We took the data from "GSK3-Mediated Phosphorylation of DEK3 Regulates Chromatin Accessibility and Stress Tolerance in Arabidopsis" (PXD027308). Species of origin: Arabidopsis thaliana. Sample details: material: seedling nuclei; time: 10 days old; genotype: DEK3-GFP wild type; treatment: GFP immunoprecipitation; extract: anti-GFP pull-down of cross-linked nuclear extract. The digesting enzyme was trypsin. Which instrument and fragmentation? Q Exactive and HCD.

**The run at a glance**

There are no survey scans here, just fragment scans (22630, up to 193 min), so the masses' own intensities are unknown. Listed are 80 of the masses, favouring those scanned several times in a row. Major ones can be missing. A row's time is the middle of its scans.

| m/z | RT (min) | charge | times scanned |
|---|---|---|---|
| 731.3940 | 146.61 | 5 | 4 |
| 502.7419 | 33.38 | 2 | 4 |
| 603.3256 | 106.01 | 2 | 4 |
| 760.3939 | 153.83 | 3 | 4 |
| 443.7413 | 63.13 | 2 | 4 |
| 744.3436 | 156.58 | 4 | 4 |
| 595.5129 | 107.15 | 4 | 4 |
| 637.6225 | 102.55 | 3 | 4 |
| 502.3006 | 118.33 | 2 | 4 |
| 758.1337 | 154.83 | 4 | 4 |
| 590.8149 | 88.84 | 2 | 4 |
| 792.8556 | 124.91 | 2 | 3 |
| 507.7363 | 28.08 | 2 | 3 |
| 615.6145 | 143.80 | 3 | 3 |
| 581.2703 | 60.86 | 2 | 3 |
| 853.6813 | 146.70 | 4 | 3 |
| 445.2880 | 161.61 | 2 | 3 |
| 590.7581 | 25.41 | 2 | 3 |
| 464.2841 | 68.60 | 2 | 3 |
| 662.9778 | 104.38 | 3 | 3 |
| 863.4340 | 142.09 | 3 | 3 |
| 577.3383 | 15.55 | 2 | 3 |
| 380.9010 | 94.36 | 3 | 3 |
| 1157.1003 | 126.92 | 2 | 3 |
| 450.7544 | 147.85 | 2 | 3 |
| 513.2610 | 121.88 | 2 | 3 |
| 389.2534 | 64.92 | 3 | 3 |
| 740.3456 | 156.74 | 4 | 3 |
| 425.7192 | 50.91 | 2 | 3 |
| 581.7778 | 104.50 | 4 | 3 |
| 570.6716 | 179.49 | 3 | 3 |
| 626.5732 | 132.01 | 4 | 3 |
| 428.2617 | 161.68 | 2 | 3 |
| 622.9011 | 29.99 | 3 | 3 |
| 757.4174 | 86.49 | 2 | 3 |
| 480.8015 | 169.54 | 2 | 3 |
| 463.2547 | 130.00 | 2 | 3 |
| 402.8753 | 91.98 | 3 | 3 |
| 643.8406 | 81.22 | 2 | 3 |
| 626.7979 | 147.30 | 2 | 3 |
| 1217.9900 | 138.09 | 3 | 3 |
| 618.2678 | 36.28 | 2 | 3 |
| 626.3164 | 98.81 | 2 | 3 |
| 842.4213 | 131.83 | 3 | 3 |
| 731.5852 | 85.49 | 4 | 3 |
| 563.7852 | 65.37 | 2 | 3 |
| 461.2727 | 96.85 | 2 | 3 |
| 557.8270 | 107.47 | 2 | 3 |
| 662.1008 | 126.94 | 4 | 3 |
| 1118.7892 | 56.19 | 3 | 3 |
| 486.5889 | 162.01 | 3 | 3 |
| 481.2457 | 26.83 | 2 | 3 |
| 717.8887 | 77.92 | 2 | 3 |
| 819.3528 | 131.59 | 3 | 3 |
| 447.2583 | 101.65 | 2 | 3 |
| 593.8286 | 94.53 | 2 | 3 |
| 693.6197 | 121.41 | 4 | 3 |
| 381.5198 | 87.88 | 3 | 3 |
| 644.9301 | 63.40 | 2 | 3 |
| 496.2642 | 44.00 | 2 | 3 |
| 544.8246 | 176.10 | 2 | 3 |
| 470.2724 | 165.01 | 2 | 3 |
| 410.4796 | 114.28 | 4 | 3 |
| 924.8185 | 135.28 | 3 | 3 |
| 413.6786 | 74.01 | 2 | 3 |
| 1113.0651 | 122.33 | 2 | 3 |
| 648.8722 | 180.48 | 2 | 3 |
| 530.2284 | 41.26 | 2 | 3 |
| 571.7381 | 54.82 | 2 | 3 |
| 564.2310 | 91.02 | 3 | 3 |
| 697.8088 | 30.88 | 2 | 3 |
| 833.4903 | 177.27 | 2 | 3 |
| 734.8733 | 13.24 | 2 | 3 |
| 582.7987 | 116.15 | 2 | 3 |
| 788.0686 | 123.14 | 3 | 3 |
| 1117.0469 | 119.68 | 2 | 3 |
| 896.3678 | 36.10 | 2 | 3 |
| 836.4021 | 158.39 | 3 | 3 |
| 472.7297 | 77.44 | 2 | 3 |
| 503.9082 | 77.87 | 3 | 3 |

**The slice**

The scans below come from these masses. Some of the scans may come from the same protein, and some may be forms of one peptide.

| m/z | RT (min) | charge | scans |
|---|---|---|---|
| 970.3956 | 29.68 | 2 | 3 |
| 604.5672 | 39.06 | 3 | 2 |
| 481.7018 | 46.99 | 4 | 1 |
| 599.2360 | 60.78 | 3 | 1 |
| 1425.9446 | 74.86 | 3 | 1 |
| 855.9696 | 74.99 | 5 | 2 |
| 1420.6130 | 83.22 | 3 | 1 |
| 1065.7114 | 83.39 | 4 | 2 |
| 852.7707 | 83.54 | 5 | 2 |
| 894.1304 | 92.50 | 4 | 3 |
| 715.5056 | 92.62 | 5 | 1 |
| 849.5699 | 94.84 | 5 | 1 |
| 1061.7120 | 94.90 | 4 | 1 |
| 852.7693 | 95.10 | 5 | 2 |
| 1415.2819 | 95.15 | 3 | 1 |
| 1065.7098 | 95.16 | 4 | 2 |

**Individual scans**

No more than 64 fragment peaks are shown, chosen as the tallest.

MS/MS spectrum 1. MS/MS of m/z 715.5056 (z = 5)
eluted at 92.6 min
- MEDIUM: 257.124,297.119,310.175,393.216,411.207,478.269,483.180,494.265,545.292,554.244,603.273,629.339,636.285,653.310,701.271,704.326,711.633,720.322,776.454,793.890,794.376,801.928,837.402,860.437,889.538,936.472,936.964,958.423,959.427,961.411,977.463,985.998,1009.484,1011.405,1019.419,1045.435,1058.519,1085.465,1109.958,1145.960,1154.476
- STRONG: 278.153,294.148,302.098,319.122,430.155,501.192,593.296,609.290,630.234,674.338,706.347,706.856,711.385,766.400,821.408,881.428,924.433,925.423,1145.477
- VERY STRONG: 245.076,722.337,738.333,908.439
Proposed peptide: DEGQAEATNMDEDADGKKEQTDDGVSVEDTVM[+15.9949]K (45%) or DEGQAEATNM[+15.9949]DEDADGKKEQTDDGVSVEDTVMK (45%)
These differ only in where the modification sits.
From: DEK domain-containing chromatin-associated protein 3 (DEK3, Q9SUA1)
Peak identities under the best match: b2 = 245.076; y6 = 738.333; y5 = 609.290; b5 = 501.192; b4 = 430.155; y6-64 = 674.338; y8 = 924.433; y2 = 294.148; b6 = 630.234; b3 = 302.098; y6-18 = 720.322; y4 = 494.265; b7 = 701.271; y7 = 837.402; int. GQA = 257.124; b5-18 = 483.180; y5-64 = 545.292; y8-64 = 860.437; y3 = 393.216

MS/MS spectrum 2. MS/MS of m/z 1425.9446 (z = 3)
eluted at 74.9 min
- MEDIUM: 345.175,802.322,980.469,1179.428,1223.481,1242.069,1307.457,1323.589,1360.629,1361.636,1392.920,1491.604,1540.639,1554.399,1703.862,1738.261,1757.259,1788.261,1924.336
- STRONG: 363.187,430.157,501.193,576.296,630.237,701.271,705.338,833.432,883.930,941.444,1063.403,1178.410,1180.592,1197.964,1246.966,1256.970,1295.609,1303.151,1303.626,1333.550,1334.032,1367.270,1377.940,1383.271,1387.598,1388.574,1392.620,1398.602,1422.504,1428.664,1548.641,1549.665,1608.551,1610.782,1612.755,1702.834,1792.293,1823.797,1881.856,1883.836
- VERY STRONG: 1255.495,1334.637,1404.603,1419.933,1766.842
Proposed peptide: DEGQAEATNM[+15.9949]DEDADGKKEQTDDGVSVEDTVM[+15.9949]KENVESK (99%)
From: DEK domain-containing chromatin-associated protein 3 (DEK3, Q9SUA1)
Peak identities: precursor-64^3 = 1404.603; y16 = 1766.842; y24^2 = 1334.637; b23^2 = 1255.495; precursor-18^3 = 1419.933; y10 = 1180.592; y16^2 = 883.930; y17 = 1881.856; y14 = 1610.782; b15 = 1608.551; y11 = 1295.609; b5 = 501.193; b29^2 = 1548.641; y5 = 576.296; b6 = 630.237; b22^2 = 1197.964; b13 = 1422.504; b11 = 1178.410; b7 = 701.271; y7 = 833.432; y17^2 = 941.444; b4 = 430.157; b25^2 = 1333.550; y33^2 = 1823.797; y38^3 = 1387.598; y6 = 705.338; y3 = 363.187; b10 = 1063.403; b23-17^2 = 1246.966; y32^2 = 1788.261; y3-18 = 345.175; b12 = 1307.457; y22^2 = 1242.069; y8 = 980.469; b8 = 802.322

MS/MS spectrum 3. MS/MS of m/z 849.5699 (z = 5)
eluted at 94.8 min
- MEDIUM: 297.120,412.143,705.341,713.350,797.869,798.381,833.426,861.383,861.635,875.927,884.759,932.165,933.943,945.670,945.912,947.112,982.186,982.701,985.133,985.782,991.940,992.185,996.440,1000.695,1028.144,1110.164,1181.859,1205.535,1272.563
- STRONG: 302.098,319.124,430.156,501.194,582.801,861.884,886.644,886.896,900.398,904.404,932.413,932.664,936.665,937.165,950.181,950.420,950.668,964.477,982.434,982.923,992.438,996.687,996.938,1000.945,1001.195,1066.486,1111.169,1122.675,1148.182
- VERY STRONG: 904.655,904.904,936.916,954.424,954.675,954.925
Compared with scan 2, the neutral mass is about 32.00 Da lighter. The peaks in common include that scan's b4, b5 and y6.
Proposed peptide: DEGQAEATNMDEDADGKKEQTDDGVSVEDTVMKENVESK (90%)
From: DEK domain-containing chromatin-associated protein 3 (DEK3, Q9SUA1)
Peak identities: b4 = 430.156; y29^3 = 1066.486; b5 = 501.194; y8 = 964.477; b3 = 302.098; y31^3 = 1148.182; y10^2 = 582.801; y18-17^2 = 982.434; y32^3 = 1181.859; y6 = 705.341; y30^3 = 1110.164; y33^3 = 1205.535; y28^3 = 1028.144; y16^2 = 875.927; y24^3 = 884.759; y27^3 = 985.133; b4-18 = 412.143

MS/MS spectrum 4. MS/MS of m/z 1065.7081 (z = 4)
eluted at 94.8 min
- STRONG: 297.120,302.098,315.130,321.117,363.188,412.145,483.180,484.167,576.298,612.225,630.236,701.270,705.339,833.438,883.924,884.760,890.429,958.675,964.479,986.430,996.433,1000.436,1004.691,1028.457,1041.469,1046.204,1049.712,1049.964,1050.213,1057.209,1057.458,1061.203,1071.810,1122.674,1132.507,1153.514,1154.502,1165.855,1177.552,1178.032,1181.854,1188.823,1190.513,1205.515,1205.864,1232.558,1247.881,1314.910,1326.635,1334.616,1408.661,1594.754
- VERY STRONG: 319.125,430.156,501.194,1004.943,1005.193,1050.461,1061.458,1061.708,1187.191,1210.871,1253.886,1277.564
Relative to scan 2, the neutral mass is about 16.01 Da lighter. The peaks in common include scan 2's b4, b5, b6, b7, y3, y5, y6 and y7. Moved by the same mass, divided by the ion's charge: scan 2's y8 to 964.479, y14 to 1594.754, y24^2 to 1326.635.
Proposed peptide: DEGQAEATNM[+15.9949]DEDADGKKEQTDDGVSVEDTVMKENVESK (90%)
From: DEK domain-containing chromatin-associated protein 3 (DEK3, Q9SUA1)
Peak identities: y33^3 = 1210.871; precursor-17^4 iso1 = 1061.708; b5 = 501.194; y35^3 = 1277.564; b4 = 430.156; y34^3 = 1253.886; precursor-17^4 = 1061.458; y37^4 iso2 = 1005.193; precursor-64^4 iso3 = 1050.461; y37^4 iso1 = 1004.943; y32^3 = 1187.191; b6 = 630.236; y31^3 = 1153.514; y8 = 964.479; b3 = 302.098; precursor-64^4 iso1 = 1049.964; y24^3 = 884.760; precursor-64^4 iso2 = 1050.213; b7 = 701.270; y7 = 833.438; y6 = 705.339; precursor-18^4 = 1061.203; y3 = 363.188; b5-18 = 483.180; int. EGQ-18 = 297.120; b4-18 = 412.145; b6-18 = 612.225; y37^4 = 1004.691; y24^2 = 1326.635; precursor-64^4 = 1049.712; b5-17 = 484.167; y19^2 = 1041.469; int. EGQ = 315.130; y12 = 1408.661; y5 = 576.298; y14 = 1594.754

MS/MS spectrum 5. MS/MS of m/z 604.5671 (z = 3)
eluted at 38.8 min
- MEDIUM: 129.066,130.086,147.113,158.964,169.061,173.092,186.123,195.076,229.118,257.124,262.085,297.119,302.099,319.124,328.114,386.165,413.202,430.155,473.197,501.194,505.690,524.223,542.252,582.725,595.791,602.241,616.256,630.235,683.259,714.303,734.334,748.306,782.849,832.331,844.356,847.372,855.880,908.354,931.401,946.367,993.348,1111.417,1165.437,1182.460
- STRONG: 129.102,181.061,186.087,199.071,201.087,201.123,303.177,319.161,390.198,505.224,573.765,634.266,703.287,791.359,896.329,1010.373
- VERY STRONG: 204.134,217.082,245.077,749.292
Compared with scan 4, this peptide measures about 2448.12 Da lighter. The peaks in common include scan 4's b3, b4, b5 and b6.
Proposed peptide: DEGQAEATNM[+15.9949]DEDADGK (99%)
From: DEK domain-containing chromatin-associated protein 3 (DEK3, Q9SUA1)
Peak identities: a2 = 217.082; b2 = 245.077; y2 = 204.134; y7 = 749.292; y1-18 = 129.102; y6 = 634.266; y5 = 505.224; int. GQ = 186.087; y8 = 896.329; y4 = 390.198; y3 = 319.161; int. AE = 201.087; y9 = 1010.373; b3 = 302.099; int. GQA = 257.124; y9^2 = 505.690; y8-64 = 832.331; y1 = 147.113; b4 = 430.155; y6-18 = 616.256; int. AT = 173.092; b5 = 501.194; y9-64 = 946.367; y9-17 = 993.348; y10 = 1111.417; a6 = 602.241; y11-18^2 = 582.725; y2-18 = 186.123; b6 = 630.235; int. EGQA = 386.165; y11 = 1182.460; b7-18 = 683.259; y1-17 = 130.086; int. NM[+15.9949] = 262.085; y11-17 = 1165.437; a5 = 473.197

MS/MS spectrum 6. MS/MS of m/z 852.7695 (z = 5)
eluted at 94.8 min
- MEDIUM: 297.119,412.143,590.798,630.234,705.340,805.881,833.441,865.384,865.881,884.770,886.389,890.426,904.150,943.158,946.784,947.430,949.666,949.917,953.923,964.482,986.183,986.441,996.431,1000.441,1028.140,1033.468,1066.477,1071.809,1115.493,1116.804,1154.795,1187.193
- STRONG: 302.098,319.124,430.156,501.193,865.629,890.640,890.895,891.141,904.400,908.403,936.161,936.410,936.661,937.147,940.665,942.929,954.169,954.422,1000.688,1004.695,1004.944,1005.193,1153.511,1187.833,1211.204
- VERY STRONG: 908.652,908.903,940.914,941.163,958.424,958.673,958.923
Proposed peptide: DEGQAEATNM[+15.9949]DEDADGKKEQTDDGVSVEDTVMKENVESK (45%) or DEGQAEATNMDEDADGKKEQTDDGVSVEDTVM[+15.9949]KENVESK (40%)
These differ only in where the modification sits.
From: DEK domain-containing chromatin-associated protein 3 (DEK3, Q9SUA1)
Peak identities under the best match: b4 = 430.156; b5 = 501.193; b3 = 302.098; y31^3 = 1153.511; y32^3 = 1187.193; y6 = 705.340; y8 = 964.482; y24^3 = 884.770; y7 = 833.441; y30^3 = 1115.493; y29^3 = 1066.477; y26^3 = 946.784; b4-18 = 412.143; b6 = 630.234; y28^3 = 1028.140

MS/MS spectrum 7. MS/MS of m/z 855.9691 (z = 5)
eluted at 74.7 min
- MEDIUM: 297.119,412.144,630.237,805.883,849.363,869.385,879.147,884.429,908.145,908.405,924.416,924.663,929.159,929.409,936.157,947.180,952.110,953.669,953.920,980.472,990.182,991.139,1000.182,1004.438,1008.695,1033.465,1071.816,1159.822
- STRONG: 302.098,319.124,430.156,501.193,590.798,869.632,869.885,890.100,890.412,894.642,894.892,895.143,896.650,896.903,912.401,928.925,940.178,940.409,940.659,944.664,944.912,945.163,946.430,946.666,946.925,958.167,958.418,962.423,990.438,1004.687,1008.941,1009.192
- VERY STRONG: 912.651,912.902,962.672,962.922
The same neutral mass as scan 2, in a different charge state and at about the same time. Recurring here: that scan's b4, b5, b6 and y8.
Proposed peptide: DEGQAEATNM[+15.9949]DEDADGKKEQTDDGVSVEDTVM[+15.9949]KENVESK (90%)
From: DEK domain-containing chromatin-associated protein 3 (DEK3, Q9SUA1)
Peak identities: b4 = 430.156; b5 = 501.193; b3 = 302.098; y10^2 = 590.798; y24^3 = 890.100; y14^2 = 805.883; y8 = 980.472; b6 = 630.237; y26^3 = 952.110; y29^3 = 1071.816; b4-18 = 412.144; y28^3 = 1033.465

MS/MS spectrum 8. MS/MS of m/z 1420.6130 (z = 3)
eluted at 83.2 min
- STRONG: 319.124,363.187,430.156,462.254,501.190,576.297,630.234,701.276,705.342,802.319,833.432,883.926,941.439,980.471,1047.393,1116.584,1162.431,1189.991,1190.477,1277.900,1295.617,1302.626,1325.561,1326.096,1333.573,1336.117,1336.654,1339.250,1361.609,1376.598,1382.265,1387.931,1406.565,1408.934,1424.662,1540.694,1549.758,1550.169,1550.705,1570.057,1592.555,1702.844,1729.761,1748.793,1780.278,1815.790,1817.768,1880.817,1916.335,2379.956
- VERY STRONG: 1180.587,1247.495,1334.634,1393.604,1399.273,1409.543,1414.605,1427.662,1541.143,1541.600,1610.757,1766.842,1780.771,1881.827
Same neutral mass as scan 4, in a different charge state, but 12 min earlier. A modification may sit on another residue here, which would move the fragments between the two sites. The peaks in common include scan 4's b4, b5, b6, b7, y3, y5, y6 and y7.
Proposed peptide: DEGQAEATNMDEDADGKKEQTDDGVSVEDTVM[+15.9949]KENVESK (99%)
From: DEK domain-containing chromatin-associated protein 3 (DEK3, Q9SUA1)
Peak identities: y16 = 1766.842; y24^2 = 1334.634; precursor-64^3 = 1399.273; precursor-18^3 = 1414.605; b23^2 = 1247.495; y10 = 1180.587; y26^2 = 1427.662; y32^2 iso1 = 1780.771; y14 = 1610.757; y16^2 = 883.926; b15 = 1592.555; y28-18^2 = 1540.694; b5 = 501.190; y12 = 1424.662; y33^2 = 1815.790; b6 = 630.234; b4 = 430.156; y5 = 576.297; y17^2 = 941.439; y11 = 1295.617; b10 = 1047.393; b7 = 701.276; b11 = 1162.431; y16-64 = 1702.844; y7 = 833.432; y24-64^2 = 1302.626; y8 = 980.471; y10-64 = 1116.584; b8 = 802.319; y6 = 705.342; y3 = 363.187; y37^3 = 1339.250; y38^3 = 1382.265; y31^2 = 1729.761; y4 = 462.254; y32^2 = 1780.278

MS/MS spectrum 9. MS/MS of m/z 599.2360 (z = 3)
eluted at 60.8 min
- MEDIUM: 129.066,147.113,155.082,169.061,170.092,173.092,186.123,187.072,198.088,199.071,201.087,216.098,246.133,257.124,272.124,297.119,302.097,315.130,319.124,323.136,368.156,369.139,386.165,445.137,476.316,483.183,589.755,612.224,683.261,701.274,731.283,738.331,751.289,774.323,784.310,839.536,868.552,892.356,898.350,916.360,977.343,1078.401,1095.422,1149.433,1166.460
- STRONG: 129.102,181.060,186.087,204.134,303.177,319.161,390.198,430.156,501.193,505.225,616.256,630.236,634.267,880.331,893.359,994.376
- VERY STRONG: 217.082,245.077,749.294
Relative to scan 5, this peptide measures about 15.99 Da lighter. The peaks in common include scan 5's b6, y1, y2, y3, y4, y5, y6 and y7. Moved by the same mass: that scan's y8 to 880.331, y9 to 994.376, y10 to 1095.422, y11 to 1166.460.
Proposed peptide: DEGQAEATNMDEDADGK (99%)
From: DEK domain-containing chromatin-associated protein 3 (DEK3, Q9SUA1)
Peak identities: y7 = 749.294; a2 = 217.082; b2 = 245.077; y6 = 634.267; y2 = 204.134; y8 = 880.331; y5 = 505.225; y9 = 994.376; y4 = 390.198; y3 = 319.161; int. GQ = 186.087; b5 = 501.193; y6-18 = 616.256; b6 = 630.236; y1-18 = 129.102; b4 = 430.156; int. AE = 201.087; b7 = 701.274; y9-17 = 977.343; b3 = 302.097; y7-18 = 731.283; int. TN = 216.098; int. AT = 173.092; int. GQA = 257.124; y10 = 1095.422; b8-18 = 784.310; int. EGQ-18 = 297.119; y1 = 147.113; int. AT-18 = 155.082; int. EG = 187.072; int. EGQA = 386.165; y11 = 1166.460; b6-18 = 612.224; int. EG-18 = 169.061; y11-17 = 1149.433; y10-17 = 1078.401; int. AEA = 272.124; b5-18 = 483.183; int. TN-18 = 198.088; y2-18 = 186.123; b7-18 = 683.261; b9 = 916.360; int. EGQ = 315.130; b9-18 = 898.350

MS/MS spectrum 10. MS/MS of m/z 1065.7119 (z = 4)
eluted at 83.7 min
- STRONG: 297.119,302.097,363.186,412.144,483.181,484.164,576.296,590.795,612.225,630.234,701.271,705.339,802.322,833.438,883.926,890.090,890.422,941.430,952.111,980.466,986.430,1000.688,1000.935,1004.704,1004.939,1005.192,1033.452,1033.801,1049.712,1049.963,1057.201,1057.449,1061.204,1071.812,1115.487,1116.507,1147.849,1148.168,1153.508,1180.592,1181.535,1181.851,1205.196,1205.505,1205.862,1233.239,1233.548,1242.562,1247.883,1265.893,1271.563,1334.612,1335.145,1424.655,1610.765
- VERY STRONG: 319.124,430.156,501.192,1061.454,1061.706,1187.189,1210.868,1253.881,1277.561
Same neutral mass as scan 8, at another charge and at about the same time. The peaks in common include that scan's y6, y7, y8, y10, y12, y14, y16^2 and y17^2.
Proposed peptide: DEGQAEATNMDEDADGKKEQTDDGVSVEDTVM[+15.9949]KENVESK (99%)
From: DEK domain-containing chromatin-associated protein 3 (DEK3, Q9SUA1)
Peak identities: y35^3 = 1277.561; y33^3 = 1210.868; y34^3 = 1253.881; b4 = 430.156; b5 = 501.192; y32^3 = 1187.189; precursor-17^4 iso1 = 1061.706; precursor-17^4 = 1061.454; y31^3 = 1153.508; b6 = 630.234; y16^2 = 883.926; y24^3 iso1 = 890.422; b3 = 302.097; y8 = 980.466; precursor-64^4 iso1 = 1049.963; b7 = 701.271; y22-17^2 = 1233.548; y17^2 = 941.430; y30^3 = 1115.487; y12 = 1424.655; y3 = 363.186; y29^3 = 1071.812; b4-18 = 412.144; y6 = 705.339; b8 = 802.322; y10 = 1180.592; b5-17 = 484.164; b6-18 = 612.225; y24^3 = 890.090; y10^2 = 590.795; b5-18 = 483.181; precursor-18^4 = 1061.204; y7 = 833.438; y14 = 1610.765; y5 = 576.296; precursor-64^4 = 1049.712; y26^3 = 952.111

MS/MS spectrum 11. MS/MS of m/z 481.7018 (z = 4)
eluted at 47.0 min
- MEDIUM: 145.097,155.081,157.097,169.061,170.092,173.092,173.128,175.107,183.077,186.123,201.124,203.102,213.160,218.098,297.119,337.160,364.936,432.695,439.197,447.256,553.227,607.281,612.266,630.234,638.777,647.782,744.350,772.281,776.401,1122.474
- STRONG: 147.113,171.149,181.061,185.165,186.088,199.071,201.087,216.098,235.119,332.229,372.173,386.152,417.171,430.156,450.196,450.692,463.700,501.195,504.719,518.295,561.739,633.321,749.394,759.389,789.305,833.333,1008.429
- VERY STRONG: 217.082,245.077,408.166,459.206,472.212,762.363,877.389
Against scan 9, this peptide measures about 128.09 Da heavier. Recurring here: scan 9's b2, b4, b5, b6 and y1. Shifted by that mass: scan 9's y2 to 332.229 (y3 here), y3 to 447.256 (y4 here), y4 to 518.295 (y5 here), y5 to 633.321 (y6 here), y6 to 762.363 (y7 here).
Proposed peptide: DEGQAEATNMDEDADGKK (99%)
From: DEK domain-containing chromatin-associated protein 3 (DEK3, Q9SUA1)
Peak identities: a2 = 217.082; y8 = 877.389; b2 = 245.077; y7 = 762.363; y1 = 147.113; y6 = 633.321; y3 = 332.229; y9 = 1008.429; y5 = 518.295; b5 = 501.195; y9^2 = 504.719; y10^2 = 561.739; b4 = 430.156; y4 = 447.256; y11^2 = 612.266; y12^2 = 647.782; y7-18 = 744.350; y8^2 = 439.197; y12-18^2 = 638.777; y10-17^2 = 553.227; b6 = 630.234; y10 = 1122.474

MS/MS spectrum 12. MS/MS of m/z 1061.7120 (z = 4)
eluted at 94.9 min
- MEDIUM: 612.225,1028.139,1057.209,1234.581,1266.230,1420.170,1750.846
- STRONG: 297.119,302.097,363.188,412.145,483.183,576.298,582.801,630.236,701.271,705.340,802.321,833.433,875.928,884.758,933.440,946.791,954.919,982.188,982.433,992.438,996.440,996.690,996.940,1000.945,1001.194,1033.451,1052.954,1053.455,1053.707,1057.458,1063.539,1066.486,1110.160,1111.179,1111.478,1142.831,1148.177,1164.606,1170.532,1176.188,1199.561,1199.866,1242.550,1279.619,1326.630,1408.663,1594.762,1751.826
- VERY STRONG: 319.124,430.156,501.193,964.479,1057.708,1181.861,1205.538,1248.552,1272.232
The same neutral mass as scan 3, at another charge and at about the same time. The peaks in common include that scan's y16^2, y24^3, y28^3, y29^3, y30^3, y31^3, y32^3 and y33^3.
Proposed peptide: DEGQAEATNMDEDADGKKEQTDDGVSVEDTVMKENVESK (99%)
From: DEK domain-containing chromatin-associated protein 3 (DEK3, Q9SUA1)
Peak identities: y33^3 = 1205.538; y35^3 = 1272.232; b5 = 501.193; b4 = 430.156; y32^3 = 1181.861; y34^3 = 1248.552; precursor-17^4 iso1 = 1057.708; y8 = 964.479; precursor-17^4 = 1057.458; y16^2 = 875.928; y31^3 = 1148.177; b6 = 630.236; b3 = 302.097; y7 = 833.433; y24^2 = 1326.630; y14 = 1594.762; y12 = 1408.663; y6 = 705.340; y17^2 = 933.440; y24^3 = 884.758; b7 = 701.271; y10 = 1164.606; y11 = 1279.619; y18-17^2 = 982.433; y5 = 576.298; b5-18 = 483.183; y10^2 = 582.801; y9 = 1063.539; y29^3 = 1066.486; b8 = 802.321; y30^3 = 1110.160; y3 = 363.188; y26^3 = 946.791; b4-18 = 412.145; precursor-18^4 = 1057.209; b6-18 = 612.225; y28^3 = 1028.139; y16 = 1750.846

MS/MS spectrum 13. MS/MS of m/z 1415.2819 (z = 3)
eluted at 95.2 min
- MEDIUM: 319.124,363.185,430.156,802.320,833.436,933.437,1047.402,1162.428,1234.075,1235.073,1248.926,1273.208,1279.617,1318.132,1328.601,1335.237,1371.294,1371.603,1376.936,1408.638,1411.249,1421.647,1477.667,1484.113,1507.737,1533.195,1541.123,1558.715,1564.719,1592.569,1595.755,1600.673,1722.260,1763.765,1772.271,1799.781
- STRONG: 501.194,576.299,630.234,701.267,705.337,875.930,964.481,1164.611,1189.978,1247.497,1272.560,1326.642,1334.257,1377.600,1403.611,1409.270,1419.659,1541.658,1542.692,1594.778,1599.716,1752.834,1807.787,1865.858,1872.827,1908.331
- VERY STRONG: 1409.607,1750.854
The same neutral mass as scan 12, at another charge and at about the same time. The peaks in common include that scan's y10, y11, y12, y14, y16, y16^2, y17^2 and y24^2.
Proposed peptide: DEGQAEATNMDEDADGKKEQTDDGVSVEDTVMKENVESK (99%)
From: DEK domain-containing chromatin-associated protein 3 (DEK3, Q9SUA1)
Peak identities: precursor-17^3 = 1409.607; y16 = 1750.854; b23^2 = 1247.497; y24^2 = 1326.642; y14 = 1594.778; y10 = 1164.611; precursor-18^3 = 1409.270; y17 = 1865.858; b5 = 501.194; y26^2 = 1419.659; y16^2 = 875.930; y8 = 964.481; y6 = 705.337; b22^2 = 1189.978; y33^2 = 1807.787; y5 = 576.299; b7 = 701.267; b6 = 630.234; y12 = 1408.638; y7 = 833.436; b4 = 430.156; y32^2 = 1772.271; y11 = 1279.617; b11 = 1162.428; b15 = 1592.569; b10 = 1047.402; y24-17^2 = 1318.132; y3 = 363.185; b8 = 802.320; y22^2 = 1234.075; y28-17^2 = 1533.195; y32-17^2 = 1763.765; y38^3 = 1376.936; y17^2 = 933.437; y13 = 1507.737

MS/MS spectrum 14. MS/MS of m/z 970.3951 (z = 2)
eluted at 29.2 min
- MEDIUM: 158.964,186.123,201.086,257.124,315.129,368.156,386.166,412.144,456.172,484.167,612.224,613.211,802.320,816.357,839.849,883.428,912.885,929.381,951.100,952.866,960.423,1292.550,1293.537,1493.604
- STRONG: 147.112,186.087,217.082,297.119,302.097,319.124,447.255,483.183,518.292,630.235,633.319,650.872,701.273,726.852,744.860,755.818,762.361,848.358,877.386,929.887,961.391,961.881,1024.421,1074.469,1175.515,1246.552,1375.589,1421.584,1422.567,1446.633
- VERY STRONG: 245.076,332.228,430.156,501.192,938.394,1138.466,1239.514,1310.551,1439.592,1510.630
Against scan 11, the neutral mass is about 16.00 Da heavier. The peaks in common include scan 11's b6, y1, y3, y4, y5, y6, y7 and y8. Shifted by that mass: scan 11's y9 to 1024.421, y10 to 1138.466.
Proposed peptide: DEGQAEATNM[+15.9949]DEDADGKK (99%)
From: DEK domain-containing chromatin-associated protein 3 (DEK3, Q9SUA1)
Peak identities: y12 = 1310.551; b2 = 245.076; y11 = 1239.514; y13 = 1439.592; y14 = 1510.630; y3 = 332.228; b5 = 501.192; precursor-64^2 = 938.394; b4 = 430.156; y10 = 1138.466; y5 = 518.292; y12-64 = 1246.552; precursor-17^2 = 961.881; y11-64 = 1175.515; y16^2 = 848.358; y7 = 762.361; y14^2 = 755.818; y6 = 633.319; y13-64 = 1375.589; a2 = 217.082; precursor-18^2 = 961.391; y8 = 877.386; b6 = 630.235; y4 = 447.255; y10-64 = 1074.469; y14-64 = 1446.633; int. GQ = 186.087; b3 = 302.097; int. EGQ-18 = 297.119; y9 = 1024.421; y1 = 147.112; b7 = 701.273; b5-18 = 483.183; y13-17 = 1422.567; y13-18 = 1421.584; b4-18 = 412.144; b8 = 802.320; y17^2 = 912.885; int. EGQA = 386.166; b6-18 = 612.224; b5-17 = 484.167; y12-18 = 1292.550; y9-64 = 960.423; y16-17^2 = 839.849; int. GQA = 257.124; y16-64^2 = 816.357; int. EGQ = 315.129; int. AE = 201.086; y14-17 = 1493.604; int. GK = 186.123; b6-17 = 613.211

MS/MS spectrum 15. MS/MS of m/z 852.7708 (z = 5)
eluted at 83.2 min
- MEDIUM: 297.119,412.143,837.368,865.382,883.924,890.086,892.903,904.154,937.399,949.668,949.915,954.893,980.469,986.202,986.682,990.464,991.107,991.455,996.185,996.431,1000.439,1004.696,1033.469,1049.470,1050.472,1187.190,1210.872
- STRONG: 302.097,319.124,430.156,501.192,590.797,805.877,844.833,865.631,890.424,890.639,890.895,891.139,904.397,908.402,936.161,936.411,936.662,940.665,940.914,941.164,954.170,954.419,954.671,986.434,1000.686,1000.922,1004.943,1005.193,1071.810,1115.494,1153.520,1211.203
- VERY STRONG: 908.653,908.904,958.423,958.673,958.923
Same neutral mass as scan 8, at another charge and at about the same time. The peaks in common include scan 8's b4, b5, y8 and y16^2.
Proposed peptide: DEGQAEATNMDEDADGKKEQTDDGVSVEDTVM[+15.9949]KENVESK (90%)
From: DEK domain-containing chromatin-associated protein 3 (DEK3, Q9SUA1)
Peak identities: b4 = 430.156; y33^3 iso1 = 1211.203; y29^3 = 1071.810; b5 = 501.192; b3 = 302.097; y30^3 = 1115.494; y31^3 = 1153.520; y24^3 iso1 = 890.424; y10^2 = 590.797; y14^2 = 805.877; y28^3 = 1033.469; y8 = 980.469; y32^3 = 1187.190; y16^2 = 883.924; y27^3 = 990.464; b4-18 = 412.143; y33^3 = 1210.872; y19^2 = 1049.470; y24^3 = 890.086

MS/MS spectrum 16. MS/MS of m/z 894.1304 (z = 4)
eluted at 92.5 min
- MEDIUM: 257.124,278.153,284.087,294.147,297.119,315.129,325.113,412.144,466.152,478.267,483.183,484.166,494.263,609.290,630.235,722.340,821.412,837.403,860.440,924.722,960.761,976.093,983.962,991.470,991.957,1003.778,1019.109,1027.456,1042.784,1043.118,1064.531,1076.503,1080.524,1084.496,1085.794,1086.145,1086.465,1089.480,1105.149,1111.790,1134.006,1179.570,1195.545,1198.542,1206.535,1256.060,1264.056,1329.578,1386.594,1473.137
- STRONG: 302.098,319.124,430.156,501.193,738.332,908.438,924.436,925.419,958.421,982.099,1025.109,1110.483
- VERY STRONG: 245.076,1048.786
Compared with scan 4, the neutral mass is about 686.31 Da lighter. Shared peaks include scan 4's b3, b4, b5 and b6. Moved by the same mass, divided by the ion's charge: that scan's y31^3 to 924.722 (y25^3 here), y32^3 to 958.421 (y26^3 here), y33^3 to 982.099 (y27^3 here), y34^3 to 1025.109 (y28^3 here), y35^3 to 1048.786 (y29^3 here).
Proposed peptide: DEGQAEATNMDEDADGKKEQTDDGVSVEDTVM[+15.9949]K (99%)
From: DEK domain-containing chromatin-associated protein 3 (DEK3, Q9SUA1)
Peak identities: b2 = 245.076; y29^3 = 1048.786; y27^3 = 982.099; y28^3 = 1025.109; b4 = 430.156; y8 = 924.436; b5 = 501.193; y26^3 = 958.421; b3 = 302.098; y31^3 = 1110.483; y6 = 738.332; y10 = 1080.524; y2 = 294.147; y25^3 = 924.722; int. EGQ-18 = 297.119; y4 = 494.263; int. GQA = 257.124; b4-18 = 412.144; y7 = 837.403; y18^2 = 991.470; y25^2 = 1386.594; y8-64 = 860.440; y23^2 = 1264.056; y20^2 = 1084.496; y24^2 = 1329.578; b5-18 = 483.183; b6 = 630.235; y5 = 609.290; y11 = 1195.545; b3-18 = 284.087; int. EGQ = 315.129; b5-17 = 484.166; y22^2 = 1206.535

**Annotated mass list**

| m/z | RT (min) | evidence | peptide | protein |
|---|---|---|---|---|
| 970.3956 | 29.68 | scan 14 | DEGQAEATNM[+15.9949]DEDADGKK | DEK3 |
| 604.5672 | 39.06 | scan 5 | DEGQAEATNM[+15.9949]DEDADGK | DEK3 |
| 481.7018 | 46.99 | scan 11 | DEGQAEATNMDEDADGKK | DEK3 |
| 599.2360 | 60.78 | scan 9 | DEGQAEATNMDEDADGK | DEK3 |
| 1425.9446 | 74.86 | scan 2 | DEGQAEATNM[+15.9949]DEDADGKKEQTDDGVSVEDTVM[+15.9949]KENVESK | DEK3 |
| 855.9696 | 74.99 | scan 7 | DEGQAEATNM[+15.9949]DEDADGKKEQTDDGVSVEDTVM[+15.9949]KENVESK | DEK3 |
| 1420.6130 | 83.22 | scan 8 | DEGQAEATNMDEDADGKKEQTDDGVSVEDTVM[+15.9949]KENVESK | DEK3 |
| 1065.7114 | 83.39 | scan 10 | DEGQAEATNMDEDADGKKEQTDDGVSVEDTVM[+15.9949]KENVESK | DEK3 |
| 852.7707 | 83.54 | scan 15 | DEGQAEATNMDEDADGKKEQTDDGVSVEDTVM[+15.9949]KENVESK | DEK3 |
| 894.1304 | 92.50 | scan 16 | DEGQAEATNMDEDADGKKEQTDDGVSVEDTVM[+15.9949]K | DEK3 |
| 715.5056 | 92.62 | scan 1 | DEGQAEATNMDEDADGKKEQTDDGVSVEDTVM[+15.9949]K (site uncertain) | DEK3 |
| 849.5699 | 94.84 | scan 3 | DEGQAEATNMDEDADGKKEQTDDGVSVEDTVMKENVESK | DEK3 |
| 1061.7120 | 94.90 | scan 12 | DEGQAEATNMDEDADGKKEQTDDGVSVEDTVMKENVESK | DEK3 |
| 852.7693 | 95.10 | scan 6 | DEGQAEATNM[+15.9949]DEDADGKKEQTDDGVSVEDTVMKENVESK (site uncertain) | DEK3 |
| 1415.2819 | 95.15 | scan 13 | DEGQAEATNMDEDADGKKEQTDDGVSVEDTVMKENVESK | DEK3 |
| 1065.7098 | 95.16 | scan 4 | DEGQAEATNM[+15.9949]DEDADGKKEQTDDGVSVEDTVMKENVESK | DEK3 |

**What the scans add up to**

- Scans 1, 2, 3, 4, 5, 6, 7, 8, 9, 10, 11, 12, 13, 14, 15 and 16: 4 peptides of DEK domain-containing chromatin-associated protein 3 (DEK3, Q9SUA1). These scans cover residues 95-133 of its 763 residues.